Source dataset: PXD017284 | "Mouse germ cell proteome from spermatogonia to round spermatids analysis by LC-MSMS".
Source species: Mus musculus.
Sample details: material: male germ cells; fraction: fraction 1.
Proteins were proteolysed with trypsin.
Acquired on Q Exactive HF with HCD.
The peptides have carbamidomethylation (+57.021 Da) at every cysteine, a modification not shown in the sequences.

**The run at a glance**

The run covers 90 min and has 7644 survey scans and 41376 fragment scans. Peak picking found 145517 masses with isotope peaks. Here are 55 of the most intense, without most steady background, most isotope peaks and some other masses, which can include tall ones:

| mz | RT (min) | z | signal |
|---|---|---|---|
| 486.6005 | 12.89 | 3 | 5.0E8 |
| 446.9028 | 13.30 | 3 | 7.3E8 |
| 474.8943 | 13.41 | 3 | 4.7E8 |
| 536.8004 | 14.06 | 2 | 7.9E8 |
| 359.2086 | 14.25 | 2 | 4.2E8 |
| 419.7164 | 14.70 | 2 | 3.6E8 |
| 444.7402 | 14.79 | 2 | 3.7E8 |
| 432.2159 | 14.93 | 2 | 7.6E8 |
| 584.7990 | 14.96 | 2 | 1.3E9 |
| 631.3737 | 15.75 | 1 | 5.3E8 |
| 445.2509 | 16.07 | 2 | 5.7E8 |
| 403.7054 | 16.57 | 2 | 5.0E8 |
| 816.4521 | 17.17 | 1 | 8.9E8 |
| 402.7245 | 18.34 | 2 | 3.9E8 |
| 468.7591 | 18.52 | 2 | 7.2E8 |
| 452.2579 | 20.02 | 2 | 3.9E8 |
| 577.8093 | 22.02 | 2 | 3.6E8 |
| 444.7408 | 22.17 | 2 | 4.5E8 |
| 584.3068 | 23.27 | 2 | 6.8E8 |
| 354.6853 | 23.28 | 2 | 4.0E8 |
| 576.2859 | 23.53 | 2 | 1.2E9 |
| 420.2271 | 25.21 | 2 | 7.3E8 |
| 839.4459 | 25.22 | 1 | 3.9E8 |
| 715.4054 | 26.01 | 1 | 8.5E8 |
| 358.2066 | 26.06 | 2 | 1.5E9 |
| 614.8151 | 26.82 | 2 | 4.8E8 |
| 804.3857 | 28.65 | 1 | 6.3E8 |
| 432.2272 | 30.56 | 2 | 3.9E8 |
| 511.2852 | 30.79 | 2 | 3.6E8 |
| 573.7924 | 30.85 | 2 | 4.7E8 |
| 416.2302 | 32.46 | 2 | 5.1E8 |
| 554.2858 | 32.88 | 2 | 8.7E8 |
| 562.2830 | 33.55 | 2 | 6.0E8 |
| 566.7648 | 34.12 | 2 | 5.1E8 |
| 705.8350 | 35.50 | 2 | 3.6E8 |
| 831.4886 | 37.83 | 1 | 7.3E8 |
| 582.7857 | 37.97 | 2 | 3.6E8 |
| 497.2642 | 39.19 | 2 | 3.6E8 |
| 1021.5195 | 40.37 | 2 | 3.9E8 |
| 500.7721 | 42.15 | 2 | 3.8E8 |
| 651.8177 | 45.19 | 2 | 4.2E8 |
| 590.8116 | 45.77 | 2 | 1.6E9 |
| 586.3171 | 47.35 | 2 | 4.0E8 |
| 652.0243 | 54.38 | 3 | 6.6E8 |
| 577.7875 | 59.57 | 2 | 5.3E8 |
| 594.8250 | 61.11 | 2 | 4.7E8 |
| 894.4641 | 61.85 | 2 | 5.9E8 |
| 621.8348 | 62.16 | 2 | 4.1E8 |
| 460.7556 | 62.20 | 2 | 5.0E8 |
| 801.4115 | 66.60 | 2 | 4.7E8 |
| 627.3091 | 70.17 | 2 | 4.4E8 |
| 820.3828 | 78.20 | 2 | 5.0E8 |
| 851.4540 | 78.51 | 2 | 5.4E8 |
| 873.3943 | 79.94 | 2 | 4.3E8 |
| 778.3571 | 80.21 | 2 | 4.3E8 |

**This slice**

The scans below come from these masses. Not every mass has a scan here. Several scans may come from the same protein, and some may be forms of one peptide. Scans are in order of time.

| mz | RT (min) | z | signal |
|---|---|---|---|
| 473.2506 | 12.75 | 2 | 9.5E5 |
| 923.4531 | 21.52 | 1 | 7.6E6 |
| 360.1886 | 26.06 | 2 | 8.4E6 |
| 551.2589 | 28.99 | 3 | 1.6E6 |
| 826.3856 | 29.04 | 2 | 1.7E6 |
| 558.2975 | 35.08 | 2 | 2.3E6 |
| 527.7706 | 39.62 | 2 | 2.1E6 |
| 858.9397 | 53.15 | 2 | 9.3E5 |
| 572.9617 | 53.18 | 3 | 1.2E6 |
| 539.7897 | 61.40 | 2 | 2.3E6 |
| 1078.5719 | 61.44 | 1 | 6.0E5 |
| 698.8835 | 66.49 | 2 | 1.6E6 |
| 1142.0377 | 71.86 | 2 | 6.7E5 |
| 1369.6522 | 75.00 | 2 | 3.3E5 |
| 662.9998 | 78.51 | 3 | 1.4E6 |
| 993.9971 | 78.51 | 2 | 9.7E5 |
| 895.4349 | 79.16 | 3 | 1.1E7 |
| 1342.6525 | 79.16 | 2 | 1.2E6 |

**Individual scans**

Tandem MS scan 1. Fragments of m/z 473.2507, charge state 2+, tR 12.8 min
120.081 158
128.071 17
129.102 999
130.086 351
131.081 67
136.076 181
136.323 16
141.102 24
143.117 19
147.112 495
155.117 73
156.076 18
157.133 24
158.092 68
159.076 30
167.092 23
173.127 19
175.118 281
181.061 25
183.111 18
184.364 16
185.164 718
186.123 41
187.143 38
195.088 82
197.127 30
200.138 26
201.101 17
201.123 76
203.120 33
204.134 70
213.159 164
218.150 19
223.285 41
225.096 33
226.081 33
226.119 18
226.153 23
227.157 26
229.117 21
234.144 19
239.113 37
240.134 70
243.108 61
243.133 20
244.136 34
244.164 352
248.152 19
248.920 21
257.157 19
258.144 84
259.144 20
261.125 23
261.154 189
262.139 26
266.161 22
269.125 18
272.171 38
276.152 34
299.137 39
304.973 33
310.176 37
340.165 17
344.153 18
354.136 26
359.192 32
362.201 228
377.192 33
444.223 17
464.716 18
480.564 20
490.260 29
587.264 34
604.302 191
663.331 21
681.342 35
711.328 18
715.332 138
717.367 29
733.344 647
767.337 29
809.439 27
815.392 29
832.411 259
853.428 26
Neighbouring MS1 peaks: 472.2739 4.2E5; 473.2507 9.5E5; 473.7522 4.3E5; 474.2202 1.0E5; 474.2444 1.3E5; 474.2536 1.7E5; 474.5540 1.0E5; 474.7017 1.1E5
Candidate: IVENQTGGK (0.99)
Source protein: Retroelement silencing factor 1 (Resf1, Q5DTW7)
Peak identities:
129.102,y1-H2O+
130.086,y1-NH3+
131.081,internal TG-CO
147.112,y1+
159.076,internal TG
185.164,a2+
186.123,y2-H2O+
201.123,internal VE-CO
204.134,y2+
213.159,b2+
229.117,internal VE
243.108,internal NQ
261.154,y3+
344.153,internal NQT
362.201,y4+
490.260,y5+
604.302,y6+
715.332,y7-H2O+
733.344,y7+
815.392,y8-NH3+
832.411,y8+

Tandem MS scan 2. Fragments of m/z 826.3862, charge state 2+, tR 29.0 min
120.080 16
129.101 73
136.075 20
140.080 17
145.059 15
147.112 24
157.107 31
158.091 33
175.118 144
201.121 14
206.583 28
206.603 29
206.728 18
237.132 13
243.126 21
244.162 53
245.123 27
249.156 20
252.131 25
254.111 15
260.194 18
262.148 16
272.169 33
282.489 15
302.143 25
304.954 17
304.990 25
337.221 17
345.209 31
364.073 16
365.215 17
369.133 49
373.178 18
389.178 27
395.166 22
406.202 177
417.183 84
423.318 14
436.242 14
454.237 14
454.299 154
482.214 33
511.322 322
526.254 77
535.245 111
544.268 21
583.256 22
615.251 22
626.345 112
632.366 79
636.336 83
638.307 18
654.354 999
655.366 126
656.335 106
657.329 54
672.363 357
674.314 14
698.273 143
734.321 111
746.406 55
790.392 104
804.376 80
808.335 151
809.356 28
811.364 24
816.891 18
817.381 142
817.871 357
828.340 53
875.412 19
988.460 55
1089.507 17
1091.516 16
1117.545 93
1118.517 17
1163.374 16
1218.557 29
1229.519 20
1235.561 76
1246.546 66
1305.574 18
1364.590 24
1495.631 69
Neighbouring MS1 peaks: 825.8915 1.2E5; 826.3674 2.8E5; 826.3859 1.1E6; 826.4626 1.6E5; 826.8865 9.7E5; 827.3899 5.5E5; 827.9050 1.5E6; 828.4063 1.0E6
Candidate: RMEGSGSLGLEESGSR (0.90)
Source protein: Nuclear inhibitor of protein phosphatase 1 (Ppp1r8, Q8R3G1)
Peak identities:
157.107,y1-H2O+
158.091,y1-NH3+
175.118,y1+
245.123,y2-NH3+
262.148,y2+
302.143,y3-NH3+
389.178,y4-NH3+
406.202,y4+
535.245,y5+
674.314,y14-NH3++
817.381,precursor-H2O++
817.871,precursor-NH3++
875.412,b9+
1091.516,y11+
1117.545,b11+
1218.557,y13-NH3+

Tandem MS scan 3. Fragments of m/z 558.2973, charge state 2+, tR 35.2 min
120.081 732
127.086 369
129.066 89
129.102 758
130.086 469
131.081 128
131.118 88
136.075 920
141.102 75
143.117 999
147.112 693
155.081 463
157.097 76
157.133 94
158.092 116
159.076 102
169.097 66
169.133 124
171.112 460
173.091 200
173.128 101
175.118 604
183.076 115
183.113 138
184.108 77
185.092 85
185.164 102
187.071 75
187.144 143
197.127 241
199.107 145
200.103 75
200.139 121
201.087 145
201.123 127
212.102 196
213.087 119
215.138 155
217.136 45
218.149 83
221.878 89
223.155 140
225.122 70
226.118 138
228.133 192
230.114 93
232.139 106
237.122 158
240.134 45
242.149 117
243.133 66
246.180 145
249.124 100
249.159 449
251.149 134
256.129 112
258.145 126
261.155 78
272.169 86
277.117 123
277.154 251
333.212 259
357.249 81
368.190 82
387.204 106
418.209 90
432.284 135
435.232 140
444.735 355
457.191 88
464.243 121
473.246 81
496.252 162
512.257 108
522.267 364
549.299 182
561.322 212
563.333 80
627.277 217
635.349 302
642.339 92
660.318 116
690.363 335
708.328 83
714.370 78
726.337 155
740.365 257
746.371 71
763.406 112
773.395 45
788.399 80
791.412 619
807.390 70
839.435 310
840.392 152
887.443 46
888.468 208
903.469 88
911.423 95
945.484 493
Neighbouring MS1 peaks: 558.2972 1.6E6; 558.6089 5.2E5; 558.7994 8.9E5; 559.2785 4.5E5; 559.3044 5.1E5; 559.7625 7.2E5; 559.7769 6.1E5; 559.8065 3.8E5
Candidate: GLGPTEEVSVK (0.99)
Source protein: Rap guanine nucleotide exchange factor (GEF) 6 (Rapgef6, Q5NCJ5)
Peak identities:
129.102,y1-H2O+
130.086,y1-NH3+
143.117,a2+
147.112,y1+
171.112,b2+
200.139,a3+
228.133,b3+
246.180,y2+
256.129,internal GPT
333.212,y3+
387.204,y7-H2O++
432.284,y4+
444.735,y8++
457.191,internal PTEE
464.243,y9-H2O++
473.246,y9++
549.299,precursor-H2O++
561.322,y5+
690.363,y6+
773.395,y7-H2O+
791.412,y7+
888.468,y8+
945.484,y9+

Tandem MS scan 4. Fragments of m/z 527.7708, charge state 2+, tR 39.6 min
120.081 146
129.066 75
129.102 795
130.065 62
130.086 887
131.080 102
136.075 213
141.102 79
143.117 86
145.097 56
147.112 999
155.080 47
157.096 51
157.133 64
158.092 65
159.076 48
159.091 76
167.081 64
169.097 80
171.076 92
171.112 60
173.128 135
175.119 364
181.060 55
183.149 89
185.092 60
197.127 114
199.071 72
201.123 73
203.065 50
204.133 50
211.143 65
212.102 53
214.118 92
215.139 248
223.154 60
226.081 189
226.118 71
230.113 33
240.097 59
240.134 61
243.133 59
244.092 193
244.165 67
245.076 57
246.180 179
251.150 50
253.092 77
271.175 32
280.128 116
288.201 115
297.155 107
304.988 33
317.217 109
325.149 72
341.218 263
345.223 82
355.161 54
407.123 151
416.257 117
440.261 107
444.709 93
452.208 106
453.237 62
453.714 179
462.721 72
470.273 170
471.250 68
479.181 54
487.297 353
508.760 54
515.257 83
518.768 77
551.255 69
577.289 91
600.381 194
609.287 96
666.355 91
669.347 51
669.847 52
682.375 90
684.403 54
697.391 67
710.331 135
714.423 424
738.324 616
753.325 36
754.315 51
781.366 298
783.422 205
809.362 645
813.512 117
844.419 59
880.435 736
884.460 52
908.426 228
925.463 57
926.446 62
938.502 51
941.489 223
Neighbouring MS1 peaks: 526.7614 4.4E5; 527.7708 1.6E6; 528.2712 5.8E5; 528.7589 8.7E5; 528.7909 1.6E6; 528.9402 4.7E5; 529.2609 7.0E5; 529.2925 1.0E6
Candidate: no peptide assigned

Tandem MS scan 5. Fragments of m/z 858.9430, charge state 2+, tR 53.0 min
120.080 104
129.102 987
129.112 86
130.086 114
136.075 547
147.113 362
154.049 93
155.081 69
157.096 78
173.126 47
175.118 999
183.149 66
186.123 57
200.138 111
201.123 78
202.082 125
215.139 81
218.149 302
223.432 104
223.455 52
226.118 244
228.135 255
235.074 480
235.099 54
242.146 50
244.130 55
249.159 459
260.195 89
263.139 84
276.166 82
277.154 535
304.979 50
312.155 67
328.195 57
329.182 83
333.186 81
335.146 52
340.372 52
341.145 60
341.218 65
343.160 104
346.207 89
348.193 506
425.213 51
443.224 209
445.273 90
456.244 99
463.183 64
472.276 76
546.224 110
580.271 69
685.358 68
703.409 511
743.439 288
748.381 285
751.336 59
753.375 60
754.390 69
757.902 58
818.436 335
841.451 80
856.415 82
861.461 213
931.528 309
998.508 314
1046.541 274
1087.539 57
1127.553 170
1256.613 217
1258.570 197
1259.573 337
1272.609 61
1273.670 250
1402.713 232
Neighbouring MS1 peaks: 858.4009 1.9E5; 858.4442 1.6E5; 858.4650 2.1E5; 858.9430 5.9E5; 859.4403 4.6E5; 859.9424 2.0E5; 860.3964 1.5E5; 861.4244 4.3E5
Candidate: LYALEEHLSSEVQAK (0.99)
Source protein: Rho-associated protein kinase 2 (Rock2, P70336)
Peak identities:
129.102,y1-H2O+
130.086,y1-NH3+
136.075,imm(Y)
147.113,y1+
200.138,y2-H2O+
201.123,y2-NH3+
218.149,y2+
249.159,a2+
277.154,b2+
328.195,y3-H2O+
329.182,y3-NH3+
346.207,y3+
348.193,b3+
425.213,internal HLSS
445.273,y4+
685.358,y12++
748.381,y7+
856.415,b7+
861.461,y8+
998.508,y9+
1127.553,y10+
1256.613,y11+
1272.609,b11+

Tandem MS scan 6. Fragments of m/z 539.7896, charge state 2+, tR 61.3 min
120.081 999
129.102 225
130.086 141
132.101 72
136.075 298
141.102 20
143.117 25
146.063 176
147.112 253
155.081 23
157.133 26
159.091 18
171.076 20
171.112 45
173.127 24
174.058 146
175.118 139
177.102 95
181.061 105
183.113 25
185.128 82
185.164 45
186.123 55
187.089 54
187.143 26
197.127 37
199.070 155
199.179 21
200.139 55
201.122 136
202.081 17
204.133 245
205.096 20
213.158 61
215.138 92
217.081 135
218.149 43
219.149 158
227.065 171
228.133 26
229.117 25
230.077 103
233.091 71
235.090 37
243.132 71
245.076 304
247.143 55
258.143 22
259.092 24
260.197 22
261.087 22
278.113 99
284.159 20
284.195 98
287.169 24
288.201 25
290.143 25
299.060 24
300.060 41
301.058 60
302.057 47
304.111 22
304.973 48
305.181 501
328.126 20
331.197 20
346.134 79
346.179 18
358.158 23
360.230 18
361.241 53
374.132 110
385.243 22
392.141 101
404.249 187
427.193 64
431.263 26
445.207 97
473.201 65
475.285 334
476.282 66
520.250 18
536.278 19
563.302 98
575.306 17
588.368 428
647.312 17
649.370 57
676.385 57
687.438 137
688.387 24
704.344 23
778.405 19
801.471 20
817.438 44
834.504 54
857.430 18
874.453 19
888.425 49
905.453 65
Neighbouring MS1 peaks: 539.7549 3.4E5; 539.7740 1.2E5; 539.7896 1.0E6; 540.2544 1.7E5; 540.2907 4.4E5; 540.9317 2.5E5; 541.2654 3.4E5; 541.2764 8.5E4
Candidate: EDFVLAVTGK (0.99)
Source protein: Nuclear factor 1 C-type (Nfic, P70255)
Peak identities:
120.081,imm(F)
129.102,y1-H2O+
130.086,y1-NH3+
143.117,internal AV-CO
147.112,y1+
157.133,internal LA-CO
171.112,internal AV
173.127,internal VT-CO
183.113,internal VT-H2O
185.128,internal LA
185.164,internal VL-CO
186.123,y2-H2O+
201.122,internal VT
204.133,y2+
213.158,internal VL
217.081,a2+
219.149,internal FV-CO
227.065,b2-H2O+
245.076,b2+
247.143,internal FV
258.143,internal VTG
284.195,internal VLA
287.169,y3-H2O+
305.181,y3+
374.132,b3-H2O+
385.243,internal LAVT
392.141,b3+
404.249,y4+
431.263,internal FVLA
473.201,b4-H2O+
475.285,y5+
588.368,y6+
687.438,y7+
834.504,y8+
857.430,b8-H2O+

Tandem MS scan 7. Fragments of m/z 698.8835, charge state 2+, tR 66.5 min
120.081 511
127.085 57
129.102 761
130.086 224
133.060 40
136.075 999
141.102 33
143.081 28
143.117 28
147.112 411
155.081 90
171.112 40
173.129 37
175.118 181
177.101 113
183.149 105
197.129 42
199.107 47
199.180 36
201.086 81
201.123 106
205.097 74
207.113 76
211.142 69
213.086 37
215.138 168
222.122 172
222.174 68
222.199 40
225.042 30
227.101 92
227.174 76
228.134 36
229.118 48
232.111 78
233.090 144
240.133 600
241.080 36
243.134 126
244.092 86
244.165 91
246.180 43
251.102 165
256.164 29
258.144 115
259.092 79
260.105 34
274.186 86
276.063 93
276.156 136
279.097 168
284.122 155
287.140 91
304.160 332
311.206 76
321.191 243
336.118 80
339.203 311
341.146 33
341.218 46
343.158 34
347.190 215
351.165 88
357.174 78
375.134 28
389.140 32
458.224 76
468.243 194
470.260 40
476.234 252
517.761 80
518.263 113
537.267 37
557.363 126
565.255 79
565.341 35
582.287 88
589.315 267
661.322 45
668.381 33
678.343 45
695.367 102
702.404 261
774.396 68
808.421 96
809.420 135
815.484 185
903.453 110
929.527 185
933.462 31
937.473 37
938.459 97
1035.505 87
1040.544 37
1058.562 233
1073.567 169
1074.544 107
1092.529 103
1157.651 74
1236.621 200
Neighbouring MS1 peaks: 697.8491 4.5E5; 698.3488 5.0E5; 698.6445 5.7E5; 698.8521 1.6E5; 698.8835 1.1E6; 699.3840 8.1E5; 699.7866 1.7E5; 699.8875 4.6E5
Candidate: [Gln->pyro-Glu]-QKVENLLLEAEK (0.99)
Source protein: Rho-associated protein kinase 2 (Rock2, P70336)
Peak identities:
129.102,y1-H2O+
130.086,y1-NH3+
147.112,y1+
222.122,b2-H2O+
240.133,b2+
258.144,y2-H2O+
276.156,y2+
311.206,a3+
321.191,b3-H2O+
339.203,b3+
341.218,internal NLL
343.158,internal VEN
347.190,y3+
357.174,internal ENL
458.224,y4-H2O+
468.243,b4+
470.260,internal ENLL
476.234,y4+
565.255,b5-NH3+
582.287,b5+
589.315,y5+
678.343,b6-NH3+
695.367,b6+
702.404,y6+
815.484,y7+
929.527,y8+
1040.544,y9-H2O+
1058.562,y9+
1157.651,y10+

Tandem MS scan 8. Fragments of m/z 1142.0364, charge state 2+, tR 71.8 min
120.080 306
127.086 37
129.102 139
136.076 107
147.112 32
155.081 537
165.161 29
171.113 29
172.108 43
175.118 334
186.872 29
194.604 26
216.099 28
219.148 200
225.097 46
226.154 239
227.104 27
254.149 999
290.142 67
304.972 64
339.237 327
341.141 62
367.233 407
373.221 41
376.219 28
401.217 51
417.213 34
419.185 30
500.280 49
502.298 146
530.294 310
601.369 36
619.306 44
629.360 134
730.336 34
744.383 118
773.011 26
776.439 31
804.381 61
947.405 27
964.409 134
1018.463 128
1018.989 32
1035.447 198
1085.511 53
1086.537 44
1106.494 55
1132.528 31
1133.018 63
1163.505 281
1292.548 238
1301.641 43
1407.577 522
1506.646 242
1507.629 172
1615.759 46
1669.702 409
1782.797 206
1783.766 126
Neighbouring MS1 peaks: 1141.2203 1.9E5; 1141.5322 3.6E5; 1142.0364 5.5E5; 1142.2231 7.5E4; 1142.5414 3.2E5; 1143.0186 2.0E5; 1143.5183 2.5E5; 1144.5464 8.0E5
Candidate: FVPGVIYVDEGAACGQSLEDR as its M+1 isotope (0.99)
Source protein: Cytoplasmic tRNA 2-thiolation protein 2 (Ctu2, Q3U308)
Peak identities:
120.080,imm(F)
127.086,internal PG-CO
136.076,imm(Y)
155.081,internal PG
175.118,y1+
219.148,a2+
254.149,internal VPG
290.142,y2+
367.233,internal PGVI
373.221,a4+
376.219,internal VIY
401.217,b4+
419.185,y3+
500.280,b5+
530.294,internal PGVIY
619.306,y5+
629.360,internal PGVIYV
730.336,y6-NH3+
776.439,b7+
804.381,y7+
964.409,y8+
1018.463,y19++
1035.447,y9+
1106.494,y10+
1132.528,precursor-H2O++
1133.018,precursor-NH3++
1163.505,y11+
1292.548,y12+
1407.577,y13+
1506.646,y14+
1669.702,y15+
1782.797,y16+

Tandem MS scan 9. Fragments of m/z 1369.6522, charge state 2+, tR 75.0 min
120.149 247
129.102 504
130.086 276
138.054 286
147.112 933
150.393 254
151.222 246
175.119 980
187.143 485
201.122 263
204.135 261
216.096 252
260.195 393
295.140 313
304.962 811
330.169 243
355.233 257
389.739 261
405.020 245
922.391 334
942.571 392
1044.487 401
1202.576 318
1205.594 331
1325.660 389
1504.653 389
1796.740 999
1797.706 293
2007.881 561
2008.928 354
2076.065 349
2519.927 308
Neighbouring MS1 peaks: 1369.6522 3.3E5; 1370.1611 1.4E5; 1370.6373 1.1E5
Candidate: AAYDREESPNLEEYEPNTVASLLK (0.90)
Source protein: RalA-binding protein 1 (Ralbp1, Q62172)
Peak identities:
129.102,y1-H2O+
130.086,y1-NH3+
147.112,y1+
260.195,y2+
922.391,b8+
942.571,y9+
1504.653,b13+
1796.740,b15+
2007.881,b17+

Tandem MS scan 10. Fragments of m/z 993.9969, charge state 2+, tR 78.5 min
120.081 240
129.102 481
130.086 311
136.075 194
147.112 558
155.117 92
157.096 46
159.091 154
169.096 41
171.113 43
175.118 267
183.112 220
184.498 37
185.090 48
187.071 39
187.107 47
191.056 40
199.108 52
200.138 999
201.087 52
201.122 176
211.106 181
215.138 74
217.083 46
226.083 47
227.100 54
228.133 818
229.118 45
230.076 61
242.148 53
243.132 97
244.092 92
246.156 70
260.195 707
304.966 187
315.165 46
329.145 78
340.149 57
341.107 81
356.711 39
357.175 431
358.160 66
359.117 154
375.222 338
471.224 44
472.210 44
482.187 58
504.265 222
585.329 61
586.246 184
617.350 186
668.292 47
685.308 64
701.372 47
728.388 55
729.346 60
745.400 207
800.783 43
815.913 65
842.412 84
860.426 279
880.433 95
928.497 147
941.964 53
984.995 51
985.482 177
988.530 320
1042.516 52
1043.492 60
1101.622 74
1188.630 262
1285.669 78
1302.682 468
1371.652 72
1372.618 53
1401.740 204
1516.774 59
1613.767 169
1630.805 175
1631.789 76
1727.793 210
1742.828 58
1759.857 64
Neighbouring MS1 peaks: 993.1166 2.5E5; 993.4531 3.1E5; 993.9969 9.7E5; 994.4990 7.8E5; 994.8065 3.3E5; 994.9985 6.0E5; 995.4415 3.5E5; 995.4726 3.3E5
Candidate: NLENDVNSLKDQLEDLK (0.99)
Source protein: Rho-associated protein kinase 2 (Rock2, P70336)
Peak identities:
129.102,y1-H2O+
130.086,y1-NH3+
147.112,y1+
183.112,internal SL-H2O
200.138,a2+
201.122,internal SL
211.106,b2-NH3+
215.138,internal LE-CO
226.083,internal EN-H2O
228.133,b2+
229.118,internal DL
230.076,internal ND
242.148,internal QL
243.132,internal LE
244.092,internal EN
260.195,y2+
315.165,internal NSL
329.145,internal NDV
340.149,b3-NH3+
341.107,internal END-H2O
357.175,b3+
358.160,internal LED
359.117,internal END
375.222,y3+
471.224,b4+
504.265,y4+
586.246,b5+
617.350,y5+
668.292,b6-NH3+
685.308,b6+
701.372,y12++
728.388,y6-NH3+
745.400,y6+
815.913,y14++
842.412,y7-H2O+
860.426,y7+
880.433,y15++
984.995,precursor-H2O++
985.482,precursor-NH3++
988.530,y8+
1101.622,y9+
1188.630,y10+
1285.669,y11-NH3+
1302.682,y11+
1401.740,y12+
1516.774,y13+
1613.767,y14-NH3+
1630.805,y14+
1727.793,b15+
1742.828,y15-NH3+
1759.857,y15+

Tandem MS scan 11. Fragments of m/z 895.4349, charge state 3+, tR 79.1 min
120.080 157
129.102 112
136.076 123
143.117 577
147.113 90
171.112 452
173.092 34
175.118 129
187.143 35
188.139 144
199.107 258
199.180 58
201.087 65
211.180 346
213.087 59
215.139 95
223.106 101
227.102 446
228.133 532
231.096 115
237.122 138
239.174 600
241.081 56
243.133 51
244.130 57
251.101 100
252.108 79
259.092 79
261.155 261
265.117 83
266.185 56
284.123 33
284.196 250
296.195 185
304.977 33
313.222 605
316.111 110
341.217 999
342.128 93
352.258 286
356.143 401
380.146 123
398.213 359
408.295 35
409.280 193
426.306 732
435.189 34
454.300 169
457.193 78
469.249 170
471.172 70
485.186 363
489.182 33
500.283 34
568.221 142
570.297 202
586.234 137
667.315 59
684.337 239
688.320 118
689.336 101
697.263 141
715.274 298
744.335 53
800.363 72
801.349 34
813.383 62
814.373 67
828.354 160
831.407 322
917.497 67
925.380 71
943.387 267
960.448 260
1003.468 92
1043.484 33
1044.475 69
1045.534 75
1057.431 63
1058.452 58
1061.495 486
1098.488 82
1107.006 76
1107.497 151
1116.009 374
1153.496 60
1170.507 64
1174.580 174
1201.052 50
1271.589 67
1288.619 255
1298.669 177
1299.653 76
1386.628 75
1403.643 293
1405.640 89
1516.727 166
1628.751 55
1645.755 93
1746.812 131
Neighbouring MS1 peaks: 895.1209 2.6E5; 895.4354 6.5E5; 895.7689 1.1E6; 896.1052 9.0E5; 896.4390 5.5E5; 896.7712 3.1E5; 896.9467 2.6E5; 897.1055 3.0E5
Candidate: GLLGLPEEETELDNLTEFNTAHNK (0.99)
Source protein: Nuclear inhibitor of protein phosphatase 1 (Ppp1r8, Q8R3G1)
Peak identities:
120.080,imm(F)
129.102,y1-H2O+
143.117,a2+
147.113,y1+
171.112,b2+
173.092,internal TA
187.143,internal LT-CO
199.107,internal PE-CO
213.087,internal ET-H2O
215.139,internal LT
227.102,internal PE
228.133,internal NL
231.096,internal ET
241.081,internal EE-H2O
243.133,internal EL
244.130,y2-NH3+
252.108,internal HN
259.092,internal EE
261.155,y2+
266.185,b3-H2O+
284.196,b3+
313.222,a4+
341.217,b4+
356.143,internal PEE
398.213,y3+
426.306,a5+
454.300,b5+
469.249,y4+
485.186,internal PEEE
489.182,internal EEET
570.297,y5+
586.234,internal PEEET
667.315,y6-NH3+
684.337,y6+
715.274,internal PEEETE
814.373,y7-NH3+
831.407,y7+
960.448,y8+
1043.484,y9-H2O+
1044.475,y9-NH3+
1061.495,y9+
1107.006,y19-H2O++
1107.497,y19-NH3++
1116.009,y19++
1174.580,y10+
1201.052,y21++
1271.589,y11-NH3+
1288.619,y11+
1386.628,y12-NH3+
1403.643,y12+
1516.727,y13+
1628.751,y14-NH3+
1645.755,y14+
1746.812,y15+

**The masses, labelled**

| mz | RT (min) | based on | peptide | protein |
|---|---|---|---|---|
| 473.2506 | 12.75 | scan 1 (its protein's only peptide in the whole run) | IVENQTGGK | Resf1 (rests on one peptide) |
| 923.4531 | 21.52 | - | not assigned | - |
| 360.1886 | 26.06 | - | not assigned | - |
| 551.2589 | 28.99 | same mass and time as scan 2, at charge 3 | RMEGSGSLGLEESGSR | Ppp1r8 |
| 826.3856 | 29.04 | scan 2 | RMEGSGSLGLEESGSR | Ppp1r8 |
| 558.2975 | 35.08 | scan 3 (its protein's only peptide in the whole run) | GLGPTEEVSVK | Rapgef6 (rests on one peptide) |
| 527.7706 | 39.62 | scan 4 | not assigned | - |
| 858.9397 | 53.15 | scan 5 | LYALEEHLSSEVQAK | Rock2 |
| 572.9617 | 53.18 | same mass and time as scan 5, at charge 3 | LYALEEHLSSEVQAK | Rock2 |
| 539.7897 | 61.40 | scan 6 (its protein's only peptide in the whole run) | EDFVLAVTGK | Nfic (rests on one peptide) |
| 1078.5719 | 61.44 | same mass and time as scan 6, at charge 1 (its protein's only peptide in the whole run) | EDFVLAVTGK | Nfic (rests on one peptide) |
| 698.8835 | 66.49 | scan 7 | [Gln->pyro-Glu]-QKVENLLLEAEK | Rock2 |
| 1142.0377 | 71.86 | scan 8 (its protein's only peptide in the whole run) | FVPGVIYVDEGAACGQSLEDR as its M+1 isotope | Ctu2 (rests on one peptide) |
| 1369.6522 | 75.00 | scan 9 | AAYDREESPNLEEYEPNTVASLLK | Ralbp1 |
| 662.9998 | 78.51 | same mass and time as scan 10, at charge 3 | NLENDVNSLKDQLEDLK | Rock2 |
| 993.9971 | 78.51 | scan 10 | NLENDVNSLKDQLEDLK | Rock2 |
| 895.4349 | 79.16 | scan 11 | GLLGLPEEETELDNLTEFNTAHNK | Ppp1r8 |
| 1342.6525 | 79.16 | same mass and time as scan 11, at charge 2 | GLLGLPEEETELDNLTEFNTAHNK | Ppp1r8 |

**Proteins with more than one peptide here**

- Scans 2 and 11: 2 peptides of Nuclear inhibitor of protein phosphatase 1 (Ppp1r8, Q8R3G1). These scans cover residues 152-175 and 237-252 of its 351 residues.
- Scans 5, 7 and 10: 3 peptides of Rho-associated protein kinase 2 (Rock2, P70336). These scans cover residues 449-463, 528-544 and 748-759 of its 1388 residues.